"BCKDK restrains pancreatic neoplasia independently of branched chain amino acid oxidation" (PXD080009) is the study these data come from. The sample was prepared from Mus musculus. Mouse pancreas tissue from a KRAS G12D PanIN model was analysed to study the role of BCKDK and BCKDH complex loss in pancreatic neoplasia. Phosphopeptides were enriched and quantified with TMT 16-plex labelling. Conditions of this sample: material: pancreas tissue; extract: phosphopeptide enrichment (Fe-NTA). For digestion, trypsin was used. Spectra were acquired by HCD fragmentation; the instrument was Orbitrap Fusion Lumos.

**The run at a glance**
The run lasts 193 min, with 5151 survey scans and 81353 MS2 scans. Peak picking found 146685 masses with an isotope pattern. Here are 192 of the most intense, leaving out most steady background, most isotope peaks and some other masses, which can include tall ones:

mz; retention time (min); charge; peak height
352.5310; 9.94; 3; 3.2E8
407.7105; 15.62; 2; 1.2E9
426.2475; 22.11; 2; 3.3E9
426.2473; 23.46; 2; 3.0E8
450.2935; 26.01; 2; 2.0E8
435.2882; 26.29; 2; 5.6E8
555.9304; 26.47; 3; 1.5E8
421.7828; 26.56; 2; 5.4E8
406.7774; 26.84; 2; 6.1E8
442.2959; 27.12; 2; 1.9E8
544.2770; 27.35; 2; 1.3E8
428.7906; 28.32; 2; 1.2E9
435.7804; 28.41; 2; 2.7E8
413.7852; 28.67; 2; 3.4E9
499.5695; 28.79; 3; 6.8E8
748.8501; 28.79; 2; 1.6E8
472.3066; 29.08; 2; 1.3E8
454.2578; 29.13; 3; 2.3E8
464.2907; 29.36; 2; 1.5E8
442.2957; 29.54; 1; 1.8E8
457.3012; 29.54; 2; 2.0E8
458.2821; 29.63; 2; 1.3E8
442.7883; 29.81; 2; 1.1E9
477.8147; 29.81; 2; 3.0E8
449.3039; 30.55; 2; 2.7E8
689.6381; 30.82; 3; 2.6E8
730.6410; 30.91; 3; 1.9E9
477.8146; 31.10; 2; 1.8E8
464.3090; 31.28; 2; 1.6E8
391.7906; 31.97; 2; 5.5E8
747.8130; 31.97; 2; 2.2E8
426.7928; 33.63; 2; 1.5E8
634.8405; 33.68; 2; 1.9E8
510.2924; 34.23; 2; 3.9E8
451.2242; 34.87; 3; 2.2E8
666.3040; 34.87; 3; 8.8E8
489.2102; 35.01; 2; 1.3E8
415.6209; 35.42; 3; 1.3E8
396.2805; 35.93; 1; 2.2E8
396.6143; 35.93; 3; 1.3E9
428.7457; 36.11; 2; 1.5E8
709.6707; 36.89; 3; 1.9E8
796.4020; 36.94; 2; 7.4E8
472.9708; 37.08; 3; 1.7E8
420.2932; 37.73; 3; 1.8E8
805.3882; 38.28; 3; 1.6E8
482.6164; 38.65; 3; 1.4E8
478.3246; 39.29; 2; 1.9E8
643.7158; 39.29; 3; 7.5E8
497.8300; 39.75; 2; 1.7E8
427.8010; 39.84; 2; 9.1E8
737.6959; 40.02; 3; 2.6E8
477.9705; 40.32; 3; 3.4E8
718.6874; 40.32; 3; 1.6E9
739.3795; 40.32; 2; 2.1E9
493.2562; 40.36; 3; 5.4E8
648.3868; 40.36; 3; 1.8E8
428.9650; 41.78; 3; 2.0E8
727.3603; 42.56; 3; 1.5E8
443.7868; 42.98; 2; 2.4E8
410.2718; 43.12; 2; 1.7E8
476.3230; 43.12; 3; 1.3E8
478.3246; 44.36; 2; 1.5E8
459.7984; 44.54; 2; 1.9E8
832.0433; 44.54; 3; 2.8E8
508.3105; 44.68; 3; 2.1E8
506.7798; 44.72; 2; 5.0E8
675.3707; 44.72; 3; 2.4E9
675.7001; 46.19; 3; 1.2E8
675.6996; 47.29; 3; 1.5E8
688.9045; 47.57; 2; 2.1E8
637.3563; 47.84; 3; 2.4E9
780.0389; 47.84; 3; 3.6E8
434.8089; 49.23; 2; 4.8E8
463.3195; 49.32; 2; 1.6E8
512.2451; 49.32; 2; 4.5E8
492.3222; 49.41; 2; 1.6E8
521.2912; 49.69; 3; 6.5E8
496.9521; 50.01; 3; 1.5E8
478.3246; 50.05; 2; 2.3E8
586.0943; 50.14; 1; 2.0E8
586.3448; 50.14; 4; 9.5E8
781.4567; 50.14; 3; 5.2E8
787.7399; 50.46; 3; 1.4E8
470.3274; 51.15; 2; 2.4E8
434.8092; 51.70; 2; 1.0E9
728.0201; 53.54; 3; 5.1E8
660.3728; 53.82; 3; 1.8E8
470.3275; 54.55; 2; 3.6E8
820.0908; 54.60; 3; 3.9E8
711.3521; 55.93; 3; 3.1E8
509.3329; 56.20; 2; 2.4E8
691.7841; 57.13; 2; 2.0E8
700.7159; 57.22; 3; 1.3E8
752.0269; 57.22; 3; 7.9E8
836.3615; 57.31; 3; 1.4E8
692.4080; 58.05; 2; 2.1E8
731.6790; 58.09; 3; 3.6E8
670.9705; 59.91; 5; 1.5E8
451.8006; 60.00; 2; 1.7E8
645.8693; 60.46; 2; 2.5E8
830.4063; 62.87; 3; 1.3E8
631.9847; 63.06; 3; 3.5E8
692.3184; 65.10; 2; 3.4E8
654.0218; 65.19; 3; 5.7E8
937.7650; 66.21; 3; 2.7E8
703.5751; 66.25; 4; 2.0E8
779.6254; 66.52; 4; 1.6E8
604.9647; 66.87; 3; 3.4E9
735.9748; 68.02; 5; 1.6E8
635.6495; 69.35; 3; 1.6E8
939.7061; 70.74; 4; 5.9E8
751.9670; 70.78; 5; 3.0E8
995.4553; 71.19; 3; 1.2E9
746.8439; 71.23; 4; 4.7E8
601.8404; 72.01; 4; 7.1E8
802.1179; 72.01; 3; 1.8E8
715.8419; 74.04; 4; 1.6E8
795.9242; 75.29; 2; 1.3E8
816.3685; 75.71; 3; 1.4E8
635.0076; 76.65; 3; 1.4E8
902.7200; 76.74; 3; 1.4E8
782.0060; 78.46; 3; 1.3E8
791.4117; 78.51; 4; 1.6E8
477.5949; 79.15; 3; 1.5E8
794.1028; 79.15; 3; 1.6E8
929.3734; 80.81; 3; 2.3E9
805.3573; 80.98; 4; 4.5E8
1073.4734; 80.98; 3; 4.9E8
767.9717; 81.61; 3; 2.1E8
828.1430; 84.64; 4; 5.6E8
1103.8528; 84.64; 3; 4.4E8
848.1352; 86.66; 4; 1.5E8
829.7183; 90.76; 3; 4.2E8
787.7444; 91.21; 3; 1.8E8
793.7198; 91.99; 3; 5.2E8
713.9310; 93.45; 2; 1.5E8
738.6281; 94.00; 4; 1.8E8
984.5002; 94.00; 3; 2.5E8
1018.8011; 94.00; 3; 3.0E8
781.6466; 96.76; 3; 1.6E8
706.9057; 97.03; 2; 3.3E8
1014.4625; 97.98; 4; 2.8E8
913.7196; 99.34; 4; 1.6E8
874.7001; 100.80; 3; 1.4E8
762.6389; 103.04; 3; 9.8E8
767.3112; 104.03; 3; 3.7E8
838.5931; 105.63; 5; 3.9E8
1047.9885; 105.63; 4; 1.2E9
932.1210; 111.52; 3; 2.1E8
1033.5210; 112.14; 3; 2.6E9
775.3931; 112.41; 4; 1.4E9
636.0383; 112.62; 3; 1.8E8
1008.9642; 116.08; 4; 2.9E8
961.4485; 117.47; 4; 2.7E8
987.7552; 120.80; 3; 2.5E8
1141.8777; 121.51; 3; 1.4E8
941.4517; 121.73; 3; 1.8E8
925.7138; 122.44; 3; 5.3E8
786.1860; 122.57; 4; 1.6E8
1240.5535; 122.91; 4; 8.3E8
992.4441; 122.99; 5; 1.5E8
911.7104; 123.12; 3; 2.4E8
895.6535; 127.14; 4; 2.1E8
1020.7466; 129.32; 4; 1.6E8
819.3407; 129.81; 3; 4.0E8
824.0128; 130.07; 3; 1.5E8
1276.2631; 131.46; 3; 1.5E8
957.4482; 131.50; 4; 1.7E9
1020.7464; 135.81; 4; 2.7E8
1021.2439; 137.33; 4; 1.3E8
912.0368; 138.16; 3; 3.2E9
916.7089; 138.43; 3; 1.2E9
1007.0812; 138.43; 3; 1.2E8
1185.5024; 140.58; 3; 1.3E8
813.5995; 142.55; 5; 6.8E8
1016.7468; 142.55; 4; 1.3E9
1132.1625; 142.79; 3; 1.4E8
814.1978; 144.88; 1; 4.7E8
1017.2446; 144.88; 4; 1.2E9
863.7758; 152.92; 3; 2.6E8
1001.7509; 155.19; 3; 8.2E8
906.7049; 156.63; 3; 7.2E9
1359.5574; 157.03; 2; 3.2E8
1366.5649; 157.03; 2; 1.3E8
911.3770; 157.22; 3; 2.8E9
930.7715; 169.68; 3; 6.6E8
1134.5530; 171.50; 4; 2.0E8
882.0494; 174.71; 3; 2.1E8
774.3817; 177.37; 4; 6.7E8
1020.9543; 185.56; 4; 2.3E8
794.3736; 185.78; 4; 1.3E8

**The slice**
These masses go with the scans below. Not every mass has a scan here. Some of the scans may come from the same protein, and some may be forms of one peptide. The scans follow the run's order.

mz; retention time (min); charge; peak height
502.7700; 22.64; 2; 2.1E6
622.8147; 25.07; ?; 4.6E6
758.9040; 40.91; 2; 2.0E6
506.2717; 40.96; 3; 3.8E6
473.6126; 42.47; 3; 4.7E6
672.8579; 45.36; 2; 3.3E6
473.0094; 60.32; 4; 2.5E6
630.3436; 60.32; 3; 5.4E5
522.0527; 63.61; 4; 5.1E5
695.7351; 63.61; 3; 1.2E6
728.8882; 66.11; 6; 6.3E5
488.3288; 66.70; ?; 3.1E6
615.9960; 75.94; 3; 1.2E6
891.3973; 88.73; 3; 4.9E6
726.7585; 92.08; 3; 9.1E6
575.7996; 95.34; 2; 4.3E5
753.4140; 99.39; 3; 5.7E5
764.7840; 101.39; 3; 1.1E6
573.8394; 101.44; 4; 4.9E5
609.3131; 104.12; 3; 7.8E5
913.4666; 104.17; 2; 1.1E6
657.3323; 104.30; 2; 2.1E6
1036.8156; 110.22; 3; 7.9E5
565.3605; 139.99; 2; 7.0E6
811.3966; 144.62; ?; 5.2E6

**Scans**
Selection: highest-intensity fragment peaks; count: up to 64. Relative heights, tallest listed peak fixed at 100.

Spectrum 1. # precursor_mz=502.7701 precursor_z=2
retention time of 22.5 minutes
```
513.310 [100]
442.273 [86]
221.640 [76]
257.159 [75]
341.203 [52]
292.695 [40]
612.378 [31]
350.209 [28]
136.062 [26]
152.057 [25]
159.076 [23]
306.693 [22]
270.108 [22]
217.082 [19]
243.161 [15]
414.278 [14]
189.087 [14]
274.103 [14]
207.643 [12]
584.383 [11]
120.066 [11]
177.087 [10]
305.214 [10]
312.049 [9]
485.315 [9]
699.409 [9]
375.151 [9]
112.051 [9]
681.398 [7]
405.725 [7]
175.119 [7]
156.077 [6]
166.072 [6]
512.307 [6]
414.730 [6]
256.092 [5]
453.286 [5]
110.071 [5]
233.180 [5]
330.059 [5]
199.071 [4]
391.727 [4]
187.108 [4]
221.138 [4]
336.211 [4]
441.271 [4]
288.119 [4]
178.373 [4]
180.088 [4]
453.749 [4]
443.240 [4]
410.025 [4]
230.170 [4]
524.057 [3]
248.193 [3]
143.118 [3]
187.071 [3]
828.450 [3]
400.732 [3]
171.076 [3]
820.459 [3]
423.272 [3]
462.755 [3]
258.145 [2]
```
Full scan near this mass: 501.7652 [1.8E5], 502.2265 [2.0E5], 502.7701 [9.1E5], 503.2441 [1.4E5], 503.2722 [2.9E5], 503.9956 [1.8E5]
Assignments: 513.310 -> b2, 442.273 -> b1, 341.203 -> b4-H2O 2+, 612.378 -> b3, 350.209 -> b4 2+, 159.076 -> y2-H2O, 217.082 -> int. SE, 414.278 -> a1, 189.087 -> int. SE-CO, 274.103 -> int. SEG, 584.383 -> a3, 120.066 -> y1, 177.087 -> y2, 305.214 -> cleaved tag, 485.315 -> a2, 699.409 -> b4, 375.151 -> y4-H2O, 681.398 -> b4-H2O, 405.725 -> b5-H2O 2+, 414.730 -> b5 2+, 256.092 -> int. SEG-H2O, 110.071 -> imm(H), 199.071 -> int. SE-H2O, 187.108 -> int. VS, 288.119 -> y3-H2O, 443.240 -> b6 2+, 187.071 -> int. EG, 828.450 -> b5, 258.145 -> int. AVS
Assignment: [+304.2071]-HAVSEGT
Conf.: 0.98

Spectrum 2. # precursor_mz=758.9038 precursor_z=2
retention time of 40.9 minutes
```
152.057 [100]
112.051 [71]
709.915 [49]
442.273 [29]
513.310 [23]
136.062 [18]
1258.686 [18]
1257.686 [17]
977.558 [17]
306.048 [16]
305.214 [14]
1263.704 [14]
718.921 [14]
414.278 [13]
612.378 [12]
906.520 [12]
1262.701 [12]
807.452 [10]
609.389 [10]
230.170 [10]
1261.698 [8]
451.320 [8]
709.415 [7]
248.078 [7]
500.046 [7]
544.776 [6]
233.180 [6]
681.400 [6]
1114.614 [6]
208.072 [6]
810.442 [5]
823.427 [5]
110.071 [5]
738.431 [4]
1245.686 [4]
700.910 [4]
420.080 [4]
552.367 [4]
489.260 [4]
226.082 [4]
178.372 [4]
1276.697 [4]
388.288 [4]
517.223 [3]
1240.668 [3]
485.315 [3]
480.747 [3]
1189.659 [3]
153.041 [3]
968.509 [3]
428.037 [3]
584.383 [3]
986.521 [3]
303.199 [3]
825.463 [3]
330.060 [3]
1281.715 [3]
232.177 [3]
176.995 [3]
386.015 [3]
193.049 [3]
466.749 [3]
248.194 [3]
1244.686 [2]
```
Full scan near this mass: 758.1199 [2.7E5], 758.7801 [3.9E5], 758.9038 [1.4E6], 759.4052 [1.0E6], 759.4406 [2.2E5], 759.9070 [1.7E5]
Relative to scan 1, the neutral mass is about 512.27 Da heavier. Recurring here: scan 1's b1, b2 and b3.
Assignments: 709.915 -> p-H3PO4 2+, 442.273 -> b1, 513.310 -> b2, 977.558 -> y7-H3PO4, 305.214 -> cleaved tag, 414.278 -> a1, 612.378 -> b3, 906.520 -> y6-H3PO4, 807.452 -> y5-H3PO4, 609.389 -> y3, 451.320 -> y1, 681.400 -> b4-H3PO4, 810.442 -> b5-H3PO4, 110.071 -> imm(H), 738.431 -> y4, 552.367 -> y2, 485.315 -> a2, 968.509 -> b7-H3PO4, 584.383 -> a3
Assignment: [+304.2071]-HAVS[+79.9663]EGTK[+304.2071]
Conf.: 0.99

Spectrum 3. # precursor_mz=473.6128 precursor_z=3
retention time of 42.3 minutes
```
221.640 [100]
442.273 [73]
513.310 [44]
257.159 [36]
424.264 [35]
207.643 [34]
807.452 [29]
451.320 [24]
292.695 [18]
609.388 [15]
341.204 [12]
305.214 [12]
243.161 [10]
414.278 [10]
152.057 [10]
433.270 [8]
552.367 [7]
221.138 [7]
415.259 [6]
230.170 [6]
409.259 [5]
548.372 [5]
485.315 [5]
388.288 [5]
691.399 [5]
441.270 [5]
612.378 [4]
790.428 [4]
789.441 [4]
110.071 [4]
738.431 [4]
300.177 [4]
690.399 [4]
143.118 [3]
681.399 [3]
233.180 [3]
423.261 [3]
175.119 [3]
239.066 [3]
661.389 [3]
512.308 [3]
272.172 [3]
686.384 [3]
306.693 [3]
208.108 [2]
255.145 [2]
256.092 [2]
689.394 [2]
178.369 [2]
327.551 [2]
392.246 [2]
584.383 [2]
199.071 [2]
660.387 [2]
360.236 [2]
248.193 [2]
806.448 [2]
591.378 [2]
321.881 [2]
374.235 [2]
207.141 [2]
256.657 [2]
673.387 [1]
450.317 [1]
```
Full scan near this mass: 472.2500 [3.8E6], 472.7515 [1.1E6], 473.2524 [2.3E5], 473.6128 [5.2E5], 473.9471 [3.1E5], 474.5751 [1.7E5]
Against scan 2, this peptide measures about 97.98 Da lighter. The peaks in common include scan 2's b1, b2, b3, y1, y2, y3 and y4.
Assignments: 221.640 -> b1 2+, 442.273 -> b1, 513.310 -> b2, 257.159 -> b2 2+, 807.452 -> y5, 451.320 -> y1, 609.388 -> y3, 341.204 -> b4 2+, 305.214 -> cleaved tag, 414.278 -> a1, 552.367 -> y2, 485.315 -> a2, 612.378 -> b3, 790.428 -> y5-NH3, 789.441 -> y5-H2O, 110.071 -> imm(H), 738.431 -> y4, 681.399 -> b4, 306.693 -> b3 2+, 256.092 -> int. S[-18.0106]EG, 584.383 -> a3, 199.071 -> int. S[-18.0106]E, 591.378 -> y3-H2O
Assignment: [+304.2071]-HAVS[-18.0106]EGTK[+304.2071]
Conf.: 0.90

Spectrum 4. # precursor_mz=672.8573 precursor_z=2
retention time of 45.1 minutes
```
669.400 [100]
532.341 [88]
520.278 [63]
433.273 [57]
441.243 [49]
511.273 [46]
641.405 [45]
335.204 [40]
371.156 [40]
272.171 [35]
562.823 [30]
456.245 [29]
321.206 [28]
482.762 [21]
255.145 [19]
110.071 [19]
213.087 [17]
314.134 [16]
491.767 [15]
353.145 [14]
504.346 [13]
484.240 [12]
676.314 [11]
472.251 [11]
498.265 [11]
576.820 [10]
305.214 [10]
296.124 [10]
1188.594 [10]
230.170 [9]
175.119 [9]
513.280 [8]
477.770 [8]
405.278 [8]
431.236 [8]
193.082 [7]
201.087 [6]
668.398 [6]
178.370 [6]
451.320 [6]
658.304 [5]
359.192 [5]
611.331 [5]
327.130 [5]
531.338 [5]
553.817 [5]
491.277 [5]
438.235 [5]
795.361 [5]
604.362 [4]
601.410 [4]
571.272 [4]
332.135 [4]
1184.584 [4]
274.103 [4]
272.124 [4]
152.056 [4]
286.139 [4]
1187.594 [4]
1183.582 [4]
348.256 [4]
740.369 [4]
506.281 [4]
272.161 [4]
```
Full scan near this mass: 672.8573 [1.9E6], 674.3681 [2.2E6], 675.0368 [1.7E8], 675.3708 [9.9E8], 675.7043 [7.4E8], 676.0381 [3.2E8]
Assignments: 669.400 -> b3, 532.341 -> b2, 520.278 -> b7 2+, 433.273 -> b1, 441.243 -> b5 2+, 511.273 -> b7-H2O 2+, 641.405 -> a3, 371.156 -> int. PDTG, 482.762 -> b6-H2O 2+, 110.071 -> imm(H), 213.087 -> int. PD, 314.134 -> int. PDT, 491.767 -> b6 2+, 504.346 -> a2, 484.240 -> int. PDTGI, 676.314 -> y7, 576.820 -> b8 2+, 305.214 -> cleaved tag, 296.124 -> int. PDT-H2O, 405.278 -> a1, 193.082 -> y2, 658.304 -> y7-H2O, 359.192 -> int. TGIS, 611.331 -> b9-H2O 2+, 795.361 -> y8-H2O, 571.272 -> int. PDTGIS, 274.103 -> int. DTG, 272.161 -> int. TGI
Assignment: [+304.2071]-QVHPDTGISS
Conf.: 0.99

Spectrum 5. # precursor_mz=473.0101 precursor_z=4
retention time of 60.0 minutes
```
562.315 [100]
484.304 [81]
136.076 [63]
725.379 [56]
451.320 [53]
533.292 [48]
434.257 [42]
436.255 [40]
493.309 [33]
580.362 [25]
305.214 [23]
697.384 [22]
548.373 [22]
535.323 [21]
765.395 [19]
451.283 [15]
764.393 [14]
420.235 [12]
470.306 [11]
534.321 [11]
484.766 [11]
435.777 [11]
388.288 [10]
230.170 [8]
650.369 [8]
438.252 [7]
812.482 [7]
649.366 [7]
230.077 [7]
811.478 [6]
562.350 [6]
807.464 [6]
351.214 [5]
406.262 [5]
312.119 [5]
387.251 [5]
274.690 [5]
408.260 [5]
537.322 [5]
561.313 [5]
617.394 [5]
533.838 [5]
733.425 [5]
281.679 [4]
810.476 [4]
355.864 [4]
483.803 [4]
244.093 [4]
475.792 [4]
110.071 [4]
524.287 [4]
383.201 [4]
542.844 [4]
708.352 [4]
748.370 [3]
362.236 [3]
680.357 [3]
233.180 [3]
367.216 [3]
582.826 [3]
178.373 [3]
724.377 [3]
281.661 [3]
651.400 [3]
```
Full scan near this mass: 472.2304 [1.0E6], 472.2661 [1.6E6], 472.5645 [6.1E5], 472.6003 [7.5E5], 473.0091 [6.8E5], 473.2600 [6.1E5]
Assignments: 562.315 -> b2, 484.304 -> y6-H3PO4 2+, 136.076 -> imm(Y), 725.379 -> b3, 451.320 -> y1, 533.292 -> y6 2+, 434.257 -> b1, 305.214 -> cleaved tag, 697.384 -> a3, 548.373 -> y2, 534.321 -> a2, 484.766 -> y5 2+, 435.777 -> y5-H3PO4 2+, 351.214 -> int. PPR, 406.262 -> a1, 387.251 -> y4-H3PO4 2+, 274.690 -> y2 2+, 617.394 -> y3-H3PO4, 533.838 -> y7-H3PO4 2+, 355.864 -> y6 3+, 524.287 -> y6-H2O 2+, 708.352 -> b3-NH3, 582.826 -> y7 2+
Assignment: [+304.2071]-EQYVPPRS[+79.9663]PK[+304.2071]
Conf.: 0.99

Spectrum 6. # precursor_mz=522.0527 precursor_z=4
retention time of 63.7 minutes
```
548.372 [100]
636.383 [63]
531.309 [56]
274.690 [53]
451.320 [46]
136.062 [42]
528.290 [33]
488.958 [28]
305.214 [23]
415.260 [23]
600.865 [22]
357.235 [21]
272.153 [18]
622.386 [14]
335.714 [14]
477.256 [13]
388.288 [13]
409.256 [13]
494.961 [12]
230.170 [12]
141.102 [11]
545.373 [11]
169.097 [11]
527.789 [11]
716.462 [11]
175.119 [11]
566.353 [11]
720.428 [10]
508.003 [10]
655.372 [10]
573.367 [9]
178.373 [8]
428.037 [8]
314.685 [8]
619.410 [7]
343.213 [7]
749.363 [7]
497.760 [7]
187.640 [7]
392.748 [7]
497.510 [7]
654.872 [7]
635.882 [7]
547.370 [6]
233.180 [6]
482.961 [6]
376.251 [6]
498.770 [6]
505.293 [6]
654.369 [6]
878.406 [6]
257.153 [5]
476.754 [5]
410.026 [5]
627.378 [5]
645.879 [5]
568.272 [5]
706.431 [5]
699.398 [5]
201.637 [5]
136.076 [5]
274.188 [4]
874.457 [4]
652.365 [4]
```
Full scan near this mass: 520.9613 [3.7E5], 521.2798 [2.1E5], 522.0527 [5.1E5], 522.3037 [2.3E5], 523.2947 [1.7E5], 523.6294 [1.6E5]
Assignments: 548.372 -> y2, 636.383 -> b7-H3PO4 2+, 531.309 -> b2, 274.690 -> y2 2+, 451.320 -> y1, 305.214 -> cleaved tag, 600.865 -> b6-H3PO4 2+, 141.102 -> int. PA-CO, 169.097 -> int. PA, 716.462 -> y4, 566.353 -> b5 2+, 720.428 -> b9-H3PO4 2+, 619.410 -> y3, 699.398 -> b4
Assignment: [+304.2071]-PEPAK[+304.2071]S[+79.9663]APAPK[+304.2071]
Conf.: 0.99

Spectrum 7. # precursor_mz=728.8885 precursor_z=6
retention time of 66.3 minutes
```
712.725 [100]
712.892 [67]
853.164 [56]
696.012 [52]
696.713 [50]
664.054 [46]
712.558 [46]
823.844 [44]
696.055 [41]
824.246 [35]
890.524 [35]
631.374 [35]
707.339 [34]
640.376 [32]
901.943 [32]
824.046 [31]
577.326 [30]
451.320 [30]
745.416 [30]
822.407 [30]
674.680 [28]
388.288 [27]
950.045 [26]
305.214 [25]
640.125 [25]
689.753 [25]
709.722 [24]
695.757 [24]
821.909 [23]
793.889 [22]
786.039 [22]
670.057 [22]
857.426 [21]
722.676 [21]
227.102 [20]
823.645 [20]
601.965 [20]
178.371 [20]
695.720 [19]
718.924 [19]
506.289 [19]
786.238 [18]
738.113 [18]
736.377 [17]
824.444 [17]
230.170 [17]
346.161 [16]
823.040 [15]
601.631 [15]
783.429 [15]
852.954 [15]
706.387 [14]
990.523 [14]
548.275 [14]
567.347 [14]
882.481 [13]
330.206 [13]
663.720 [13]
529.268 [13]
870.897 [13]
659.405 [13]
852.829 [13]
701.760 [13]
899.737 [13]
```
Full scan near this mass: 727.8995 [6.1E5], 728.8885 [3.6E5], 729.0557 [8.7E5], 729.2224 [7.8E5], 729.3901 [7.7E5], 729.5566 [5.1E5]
Assignments: 712.725 -> p-H3PO4 6+ isotope, 712.892 -> p-H3PO4 6+ 2nd isotope, 853.164 -> y14 3+, 712.558 -> p-H3PO4 6+, 577.326 -> b3, 745.416 -> b5-H3PO4, 822.407 -> b13-H3PO4 2+ isotope, 950.045 -> y11 2+, 305.214 -> cleaved tag, 821.909 -> b13-H3PO4 2+, 857.426 -> b14-H3PO4 2+, 506.289 -> b2, 736.377 -> b11-H3PO4 2+, 346.161 -> y3, 870.897 -> b13 2+
Assignment: [+304.2071]-SNAVS[+79.9663]PTRNEENGAPEK[+304.2071]PVEK[+304.2071]PHEK[+304.2071]PET
Conf.: 0.85
Not ruled out: none of these (confidence 0.15)

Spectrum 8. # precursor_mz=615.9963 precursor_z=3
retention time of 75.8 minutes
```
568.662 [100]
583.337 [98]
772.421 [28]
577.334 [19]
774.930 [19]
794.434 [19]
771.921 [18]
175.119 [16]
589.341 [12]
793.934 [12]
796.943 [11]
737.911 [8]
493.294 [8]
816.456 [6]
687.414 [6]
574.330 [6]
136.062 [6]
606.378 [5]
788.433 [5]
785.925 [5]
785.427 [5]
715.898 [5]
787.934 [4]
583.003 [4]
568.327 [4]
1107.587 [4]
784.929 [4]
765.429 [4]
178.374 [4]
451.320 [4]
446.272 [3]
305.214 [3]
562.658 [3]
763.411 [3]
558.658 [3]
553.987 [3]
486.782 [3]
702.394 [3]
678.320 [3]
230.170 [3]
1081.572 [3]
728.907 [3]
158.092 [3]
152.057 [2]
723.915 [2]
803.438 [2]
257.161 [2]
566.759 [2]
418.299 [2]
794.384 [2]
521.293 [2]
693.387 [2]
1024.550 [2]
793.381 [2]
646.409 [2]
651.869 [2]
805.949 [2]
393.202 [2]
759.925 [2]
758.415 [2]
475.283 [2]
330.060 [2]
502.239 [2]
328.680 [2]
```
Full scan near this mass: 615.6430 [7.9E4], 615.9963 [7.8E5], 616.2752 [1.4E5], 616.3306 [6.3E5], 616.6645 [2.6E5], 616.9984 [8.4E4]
Assignments: 583.337 -> p-H3PO4 3+, 175.119 -> y1, 737.911 -> b11-H3PO4 2+, 493.294 -> b2, 816.456 -> y7, 687.414 -> y6, 574.330 -> y5, 606.378 -> b3, 446.272 -> y4, 305.214 -> cleaved tag, 486.782 -> y8 2+, 702.394 -> b10-H3PO4 2+, 158.092 -> y1-NH3, 257.161 -> y2-NH3, 521.293 -> y9-H3PO4 2+, 651.869 -> b9-H3PO4 2+, 475.283 -> b2-H2O
Assignment: [+304.2071]-STITS[+79.9663]REIQTAVR
Conf.: 0.95

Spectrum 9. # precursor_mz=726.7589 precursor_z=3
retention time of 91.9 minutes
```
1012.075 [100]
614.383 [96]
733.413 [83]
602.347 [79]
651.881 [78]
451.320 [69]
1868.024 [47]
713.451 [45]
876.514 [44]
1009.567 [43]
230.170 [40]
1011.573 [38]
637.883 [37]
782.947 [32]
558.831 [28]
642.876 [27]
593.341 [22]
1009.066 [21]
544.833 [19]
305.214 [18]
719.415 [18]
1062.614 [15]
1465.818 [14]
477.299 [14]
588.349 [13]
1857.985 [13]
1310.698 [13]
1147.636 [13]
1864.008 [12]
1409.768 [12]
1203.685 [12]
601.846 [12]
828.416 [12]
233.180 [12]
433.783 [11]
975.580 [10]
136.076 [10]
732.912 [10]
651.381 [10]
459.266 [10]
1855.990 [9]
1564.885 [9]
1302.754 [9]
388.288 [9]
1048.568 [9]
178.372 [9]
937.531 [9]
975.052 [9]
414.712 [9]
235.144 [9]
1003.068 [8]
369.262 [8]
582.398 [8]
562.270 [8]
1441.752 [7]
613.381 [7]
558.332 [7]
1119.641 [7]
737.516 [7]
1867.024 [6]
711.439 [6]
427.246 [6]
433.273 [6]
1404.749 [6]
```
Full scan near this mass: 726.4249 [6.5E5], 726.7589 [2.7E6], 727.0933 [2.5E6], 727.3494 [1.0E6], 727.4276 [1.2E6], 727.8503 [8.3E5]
Assignments: 614.383 -> y2, 733.413 -> b7 2+, 602.347 -> b5 2+, 651.881 -> b6 2+, 451.320 -> y1, 713.451 -> y3, 876.514 -> y4, 782.947 -> b8 2+, 558.831 -> b4 2+, 642.876 -> b6-H2O 2+, 593.341 -> b5-H2O 2+, 305.214 -> cleaved tag, 1062.614 -> y6, 1465.818 -> b7, 477.299 -> b3 2+, 1203.685 -> b5, 433.783 -> b2 2+, 975.580 -> y5, 136.076 -> imm(Y), 1564.885 -> b8, 1302.754 -> b6, 369.262 -> b1 2+, 1441.752 -> y9, 737.516 -> b1
Assignment: [+304.2071]-K[+304.2071]ESYSVYVYK[+304.2071]
Conf.: 0.99

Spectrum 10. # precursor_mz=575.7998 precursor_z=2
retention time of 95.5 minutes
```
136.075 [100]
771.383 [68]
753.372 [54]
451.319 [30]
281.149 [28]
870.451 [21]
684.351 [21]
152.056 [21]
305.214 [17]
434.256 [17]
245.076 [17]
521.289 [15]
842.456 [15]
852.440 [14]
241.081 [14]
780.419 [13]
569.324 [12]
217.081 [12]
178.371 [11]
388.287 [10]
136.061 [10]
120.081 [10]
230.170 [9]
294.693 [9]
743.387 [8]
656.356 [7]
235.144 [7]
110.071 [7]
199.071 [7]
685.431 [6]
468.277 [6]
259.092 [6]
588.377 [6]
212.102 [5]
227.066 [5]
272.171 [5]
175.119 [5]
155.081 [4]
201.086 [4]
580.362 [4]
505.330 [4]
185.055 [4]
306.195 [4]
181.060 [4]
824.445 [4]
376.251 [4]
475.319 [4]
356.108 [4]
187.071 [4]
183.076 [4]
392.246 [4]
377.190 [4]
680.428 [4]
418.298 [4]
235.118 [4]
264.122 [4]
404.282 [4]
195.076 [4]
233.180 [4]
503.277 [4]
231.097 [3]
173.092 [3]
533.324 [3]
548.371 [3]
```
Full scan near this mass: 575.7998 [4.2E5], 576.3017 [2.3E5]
Assignments: 136.075 -> imm(Y), 771.383 -> b4, 753.372 -> b4-H2O, 281.149 -> y2, 870.451 -> b5, 684.351 -> b3, 305.214 -> cleaved tag, 434.256 -> b1, 521.289 -> b2, 842.456 -> a5, 852.440 -> b5-H2O, 743.387 -> a4, 656.356 -> a3, 503.277 -> b2-H2O
Assignment: [+304.2071]-ESYSVYV
Conf.: 0.95

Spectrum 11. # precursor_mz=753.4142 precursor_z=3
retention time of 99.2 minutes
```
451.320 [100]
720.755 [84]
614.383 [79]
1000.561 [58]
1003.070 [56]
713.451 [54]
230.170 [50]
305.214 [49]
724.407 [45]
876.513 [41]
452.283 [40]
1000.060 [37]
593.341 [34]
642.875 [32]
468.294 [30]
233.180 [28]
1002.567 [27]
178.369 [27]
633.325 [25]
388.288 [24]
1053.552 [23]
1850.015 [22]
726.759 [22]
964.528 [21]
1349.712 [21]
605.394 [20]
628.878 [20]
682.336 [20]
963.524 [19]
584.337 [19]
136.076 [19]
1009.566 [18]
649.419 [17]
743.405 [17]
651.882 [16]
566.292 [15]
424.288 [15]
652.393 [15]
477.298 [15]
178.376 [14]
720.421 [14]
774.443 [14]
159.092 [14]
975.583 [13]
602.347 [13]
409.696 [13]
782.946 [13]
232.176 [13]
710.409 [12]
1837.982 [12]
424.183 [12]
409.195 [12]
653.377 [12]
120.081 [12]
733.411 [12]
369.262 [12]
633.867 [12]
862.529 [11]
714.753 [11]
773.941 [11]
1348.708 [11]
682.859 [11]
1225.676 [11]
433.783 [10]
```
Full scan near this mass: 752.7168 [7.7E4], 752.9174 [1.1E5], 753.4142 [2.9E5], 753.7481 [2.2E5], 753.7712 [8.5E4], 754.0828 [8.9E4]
Compared with scan 9, this peptide measures about 79.97 Da heavier. Shared peaks include scan 9's b1 2+, b2 2+, y1, y2, y3, y4 and y5.
Assignments: 451.320 -> y1, 720.755 -> p-H3PO4 3+, 614.383 -> y2, 713.451 -> y3, 305.214 -> cleaved tag, 724.407 -> b7-H3PO4 2+, 876.513 -> y4, 593.341 -> b5-H3PO4 2+, 642.875 -> b6-H3PO4 2+, 468.294 -> b3-H3PO4 2+, 633.325 -> b5-H2O 2+, 136.076 -> imm(Y), 774.443 -> b8-H3PO4 2+ isotope, 975.583 -> y5, 369.262 -> b1 2+, 773.941 -> b8-H3PO4 2+, 682.859 -> b6-H2O 2+, 1225.676 -> y7, 433.783 -> b2 2+
Assignment: [+304.2071]-K[+304.2071]ES[+79.9663]YSVYVYK[+304.2071]
Conf.: 0.90
Not ruled out: [+304.2071]-K[+304.2071]ESYS[+79.9663]VYVYK[+304.2071] (confidence 0.10)
Localization is not certain.

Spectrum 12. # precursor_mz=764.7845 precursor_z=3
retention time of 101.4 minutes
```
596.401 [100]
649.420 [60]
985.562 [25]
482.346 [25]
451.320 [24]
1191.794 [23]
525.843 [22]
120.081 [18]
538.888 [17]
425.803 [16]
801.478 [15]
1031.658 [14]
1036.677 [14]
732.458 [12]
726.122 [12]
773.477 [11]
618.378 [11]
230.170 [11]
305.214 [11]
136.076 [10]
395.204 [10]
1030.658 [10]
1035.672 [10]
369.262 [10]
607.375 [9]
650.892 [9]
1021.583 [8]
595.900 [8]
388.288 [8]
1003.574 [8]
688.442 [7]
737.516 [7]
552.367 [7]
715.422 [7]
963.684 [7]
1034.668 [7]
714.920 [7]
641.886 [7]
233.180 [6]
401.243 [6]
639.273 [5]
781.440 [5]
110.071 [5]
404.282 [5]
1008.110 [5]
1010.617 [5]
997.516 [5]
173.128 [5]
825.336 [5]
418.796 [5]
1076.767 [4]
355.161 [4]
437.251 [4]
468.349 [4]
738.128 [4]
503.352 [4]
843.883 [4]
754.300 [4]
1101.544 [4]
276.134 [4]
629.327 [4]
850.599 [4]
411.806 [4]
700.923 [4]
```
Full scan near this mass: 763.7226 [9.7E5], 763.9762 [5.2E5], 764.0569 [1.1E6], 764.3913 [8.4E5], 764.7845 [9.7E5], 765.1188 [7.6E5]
Assignments: 596.401 -> b5 2+, 649.420 -> y3, 482.346 -> b3 2+, 451.320 -> y1, 1191.794 -> b5, 538.888 -> b4 2+, 425.803 -> b2 2+, 732.458 -> y4-H3PO4, 773.477 -> b9-H3PO4 2+, 305.214 -> cleaved tag, 369.262 -> b1 2+, 1003.574 -> y7-H3PO4, 688.442 -> b7 2+, 737.516 -> b1, 552.367 -> y2, 963.684 -> b3, 1076.767 -> b4, 1101.544 -> y7, 850.599 -> b2
Assignment: [+304.2071]-K[+304.2071]LLLDPSST[+79.9663]PTK[+304.2071]
Conf.: 0.90
Not ruled out: [+304.2071]-K[+304.2071]LLLDPSS[+79.9663]TPTK[+304.2071] (confidence 0.05)
Localization is not certain.

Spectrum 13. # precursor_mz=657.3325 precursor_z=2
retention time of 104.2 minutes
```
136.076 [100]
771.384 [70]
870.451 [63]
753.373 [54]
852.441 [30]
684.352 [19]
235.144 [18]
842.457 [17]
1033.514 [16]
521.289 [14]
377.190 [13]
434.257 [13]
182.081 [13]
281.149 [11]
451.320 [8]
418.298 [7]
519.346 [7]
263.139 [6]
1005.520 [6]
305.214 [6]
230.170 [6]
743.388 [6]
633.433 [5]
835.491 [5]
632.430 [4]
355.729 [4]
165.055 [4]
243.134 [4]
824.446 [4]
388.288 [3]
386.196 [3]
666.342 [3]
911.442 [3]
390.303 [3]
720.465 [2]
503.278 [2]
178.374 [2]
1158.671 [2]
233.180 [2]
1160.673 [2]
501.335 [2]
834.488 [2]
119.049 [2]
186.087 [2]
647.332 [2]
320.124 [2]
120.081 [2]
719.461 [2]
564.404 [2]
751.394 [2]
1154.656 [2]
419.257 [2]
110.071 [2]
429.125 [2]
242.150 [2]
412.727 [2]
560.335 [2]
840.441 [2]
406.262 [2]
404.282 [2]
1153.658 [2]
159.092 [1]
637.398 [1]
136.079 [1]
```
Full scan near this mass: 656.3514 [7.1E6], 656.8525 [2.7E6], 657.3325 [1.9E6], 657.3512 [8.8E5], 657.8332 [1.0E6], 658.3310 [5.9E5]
Relative to scan 10, the neutral mass is about 163.07 Da heavier. The peaks in common include scan 10's b1, b2, b3, b4 and b5.
Assignments: 136.076 -> imm(Y), 771.384 -> b4, 870.451 -> b5, 753.373 -> b4-H2O, 852.441 -> b5-H2O, 684.352 -> b3, 842.457 -> a5, 1033.514 -> b6, 521.289 -> b2, 434.257 -> b1, 182.081 -> y1, 281.149 -> y2, 263.139 -> y2-H2O, 1005.520 -> a6, 305.214 -> cleaved tag, 743.388 -> a4, 666.342 -> b3-H2O, 503.278 -> b2-H2O, 406.262 -> a1
Assignment: [+304.2071]-ESYSVYVY
Conf.: 0.99

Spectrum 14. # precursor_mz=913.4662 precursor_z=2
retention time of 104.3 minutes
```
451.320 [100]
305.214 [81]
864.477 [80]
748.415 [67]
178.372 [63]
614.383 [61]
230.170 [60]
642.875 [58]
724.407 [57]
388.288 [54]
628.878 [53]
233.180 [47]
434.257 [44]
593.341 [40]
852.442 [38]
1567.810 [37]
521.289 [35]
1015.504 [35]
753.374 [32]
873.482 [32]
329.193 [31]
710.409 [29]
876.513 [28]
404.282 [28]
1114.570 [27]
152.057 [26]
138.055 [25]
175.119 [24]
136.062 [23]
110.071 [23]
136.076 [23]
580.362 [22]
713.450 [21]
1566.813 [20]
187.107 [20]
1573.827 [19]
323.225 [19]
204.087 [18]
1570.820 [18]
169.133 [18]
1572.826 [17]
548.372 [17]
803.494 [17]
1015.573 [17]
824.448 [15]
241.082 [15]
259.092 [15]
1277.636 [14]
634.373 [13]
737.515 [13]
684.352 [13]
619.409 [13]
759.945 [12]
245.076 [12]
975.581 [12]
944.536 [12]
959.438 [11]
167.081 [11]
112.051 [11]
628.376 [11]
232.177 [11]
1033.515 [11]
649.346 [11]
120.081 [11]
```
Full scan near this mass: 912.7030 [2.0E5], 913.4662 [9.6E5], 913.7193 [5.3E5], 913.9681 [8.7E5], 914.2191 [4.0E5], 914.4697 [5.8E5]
Compared with scan 11, this peptide measures about 432.30 Da lighter. Shared peaks include that scan's y1, y2, y3, y4 and y5.
Assignments: 451.320 -> y1, 305.214 -> cleaved tag, 864.477 -> p-H3PO4 2+, 614.383 -> y2, 434.257 -> b1, 852.442 -> b5-H3PO4, 521.289 -> b2, 1015.504 -> b6-H3PO4, 753.374 -> b4-H3PO4, 876.513 -> y4, 1114.570 -> b7-H3PO4, 136.076 -> imm(Y), 713.450 -> y3, 1277.636 -> b8-H3PO4, 684.352 -> b3, 975.581 -> y5
Assignment: [+304.2071]-ESYS[+79.9663]VYVYK[+304.2071]
Conf.: 0.99

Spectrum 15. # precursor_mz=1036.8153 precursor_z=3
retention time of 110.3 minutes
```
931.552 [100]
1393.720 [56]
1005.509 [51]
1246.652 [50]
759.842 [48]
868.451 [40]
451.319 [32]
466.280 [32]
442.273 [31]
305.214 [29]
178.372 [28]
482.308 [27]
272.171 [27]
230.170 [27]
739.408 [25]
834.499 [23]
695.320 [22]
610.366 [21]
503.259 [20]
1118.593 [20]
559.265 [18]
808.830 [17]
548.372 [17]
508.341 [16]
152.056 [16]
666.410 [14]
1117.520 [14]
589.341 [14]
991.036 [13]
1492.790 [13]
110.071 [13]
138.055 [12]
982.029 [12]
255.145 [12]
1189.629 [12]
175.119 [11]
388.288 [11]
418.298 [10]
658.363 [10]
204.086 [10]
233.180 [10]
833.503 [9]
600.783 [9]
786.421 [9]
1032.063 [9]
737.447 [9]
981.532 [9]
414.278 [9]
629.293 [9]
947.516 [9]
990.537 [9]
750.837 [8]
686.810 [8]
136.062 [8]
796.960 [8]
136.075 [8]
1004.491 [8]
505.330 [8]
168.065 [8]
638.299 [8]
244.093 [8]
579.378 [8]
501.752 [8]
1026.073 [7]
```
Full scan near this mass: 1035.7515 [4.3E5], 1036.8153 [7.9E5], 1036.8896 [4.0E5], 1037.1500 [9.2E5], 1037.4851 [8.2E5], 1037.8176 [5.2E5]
Assignments: 1393.720 -> y12, 1005.509 -> y8, 1246.652 -> y11, 759.842 -> b11-H3PO4 2+, 868.451 -> y7, 442.273 -> b1, 305.214 -> cleaved tag, 482.308 -> y4, 272.171 -> y2, 739.408 -> y6, 695.320 -> b10-H3PO4 2+, 610.366 -> y5, 503.259 -> y8 2+, 1118.593 -> y9, 559.265 -> b7-H3PO4 2+, 808.830 -> b11 2+, 1117.520 -> b7-H3PO4, 589.341 -> b2, 1492.790 -> y13, 110.071 -> imm(H), 255.145 -> y2-NH3, 1189.629 -> y10, 175.119 -> y1, 658.363 -> b3-H3PO4, 786.421 -> b4-H3PO4, 414.278 -> a1, 638.299 -> b9-H3PO4 2+, 244.093 -> int. NE, 501.752 -> b6-H3PO4 2+
Assignment: [+304.2071]-HFS[+79.9663]QSEDTGNEVFGALHEEQPLPR
Conf.: 0.55
Not ruled out: [+304.2071]-HFSQS[+79.9663]EDTGNEVFGALHEEQPLPR (confidence 0.40)
Localization is not certain.

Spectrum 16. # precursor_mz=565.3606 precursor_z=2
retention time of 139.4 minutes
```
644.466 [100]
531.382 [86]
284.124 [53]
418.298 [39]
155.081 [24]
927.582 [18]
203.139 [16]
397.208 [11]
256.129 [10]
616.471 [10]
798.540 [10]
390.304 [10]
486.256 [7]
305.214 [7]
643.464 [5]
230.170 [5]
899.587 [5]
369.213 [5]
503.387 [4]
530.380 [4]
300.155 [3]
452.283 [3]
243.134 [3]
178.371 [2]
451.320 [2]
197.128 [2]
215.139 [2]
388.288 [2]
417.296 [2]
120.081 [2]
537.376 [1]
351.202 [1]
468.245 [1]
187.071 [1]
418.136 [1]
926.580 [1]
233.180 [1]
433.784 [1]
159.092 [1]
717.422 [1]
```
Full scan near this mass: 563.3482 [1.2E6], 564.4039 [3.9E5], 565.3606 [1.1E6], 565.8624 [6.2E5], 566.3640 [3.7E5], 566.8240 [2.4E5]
Assignments: 644.466 -> b3, 531.382 -> b2, 284.124 -> int. PGE, 418.298 -> b1, 155.081 -> int. PG, 927.582 -> b6, 203.139 -> y2, 397.208 -> int. LPGE, 616.471 -> a3, 798.540 -> b5, 390.304 -> a1, 486.256 -> y5, 305.214 -> cleaved tag, 899.587 -> a6, 503.387 -> a2, 300.155 -> int. GEL, 243.134 -> int. EL, 215.139 -> int. EL-CO, 468.245 -> y5-H2O, 187.071 -> int. GE
Assignment: [+304.2071]-LLLPGELA
Conf.: 0.95

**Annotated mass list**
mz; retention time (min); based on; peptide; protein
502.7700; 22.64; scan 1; [+304.2071]-HAVSEGT; H2bc4 (or a close relative)
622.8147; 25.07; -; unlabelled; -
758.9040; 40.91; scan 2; [+304.2071]-HAVS[+79.9663]EGTK[+304.2071]; H2bc4 (or a close relative)
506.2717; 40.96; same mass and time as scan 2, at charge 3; [+304.2071]-HAVS[+79.9663]EGTK[+304.2071]; H2bc4 (or a close relative)
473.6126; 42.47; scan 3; [+304.2071]-HAVS[-18.0106]EGTK[+304.2071]; H2bc4 (or a close relative)
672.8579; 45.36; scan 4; [+304.2071]-QVHPDTGISS; H2bc4 (or a close relative)
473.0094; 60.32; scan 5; [+304.2071]-EQYVPPRS[+79.9663]PK[+304.2071]; Larp4
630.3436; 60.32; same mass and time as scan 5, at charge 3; [+304.2071]-EQYVPPRS[+79.9663]PK[+304.2071]; Larp4
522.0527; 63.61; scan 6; [+304.2071]-PEPAK[+304.2071]S[+79.9663]APAPK[+304.2071]; H2bc4 (or a close relative)
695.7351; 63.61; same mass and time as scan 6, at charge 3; [+304.2071]-PEPAK[+304.2071]S[+79.9663]APAPK[+304.2071]; H2bc4 (or a close relative)
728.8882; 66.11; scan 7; [+304.2071]-SNAVS[+79.9663]PTRNEENGAPEK[+304.2071]PVEK[+304.2071]PHEK[+304.2071]PET; Larp4
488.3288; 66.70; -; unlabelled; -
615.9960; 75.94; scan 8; [+304.2071]-STITS[+79.9663]REIQTAVR; H2bc4 (or a close relative)
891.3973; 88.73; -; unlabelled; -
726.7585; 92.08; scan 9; [+304.2071]-K[+304.2071]ESYSVYVYK[+304.2071]; H2bc4 (or a close relative)
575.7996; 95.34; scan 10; [+304.2071]-ESYSVYV; H2bc4 (or a close relative)
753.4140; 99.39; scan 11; [+304.2071]-K[+304.2071]ES[+79.9663]YSVYVYK[+304.2071] (site uncertain); H2bc4 (or a close relative)
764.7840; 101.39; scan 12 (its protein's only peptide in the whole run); [+304.2071]-K[+304.2071]LLLDPSST[+79.9663]PTK[+304.2071] (site uncertain); Lamtor1 (rests on one peptide)
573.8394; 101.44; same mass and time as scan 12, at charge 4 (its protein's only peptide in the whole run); [+304.2071]-K[+304.2071]LLLDPSST[+79.9663]PTK[+304.2071] (site uncertain); Lamtor1 (rests on one peptide)
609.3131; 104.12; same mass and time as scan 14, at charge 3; [+304.2071]-ESYS[+79.9663]VYVYK[+304.2071]; H2bc4 (or a close relative)
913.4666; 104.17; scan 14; [+304.2071]-ESYS[+79.9663]VYVYK[+304.2071]; H2bc4 (or a close relative)
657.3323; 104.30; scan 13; [+304.2071]-ESYSVYVY; H2bc4 (or a close relative)
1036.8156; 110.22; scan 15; [+304.2071]-HFS[+79.9663]QSEDTGNEVFGALHEEQPLPR (site uncertain); Ralgapa1
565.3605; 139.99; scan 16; [+304.2071]-LLLPGELA; H2bc4 (or a close relative)
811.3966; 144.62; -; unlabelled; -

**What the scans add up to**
- Scans 1, 2, 3, 4, 6, 8, 9, 10, 11, 13, 14 and 16: 10 peptides of Histone H2B type 1-C/E/G (H2bc4, Q6ZWY9). These scans cover residues 2-12, 35-44, 48-57, 88-108 and 110-117 of its 126 residues. Each could also come from a close relative.
- Scans 5 and 7: 2 peptides of La-related protein 4 (Larp4, Q8BWW4). These scans cover residues 638-665 and 710-719 of its 719 residues.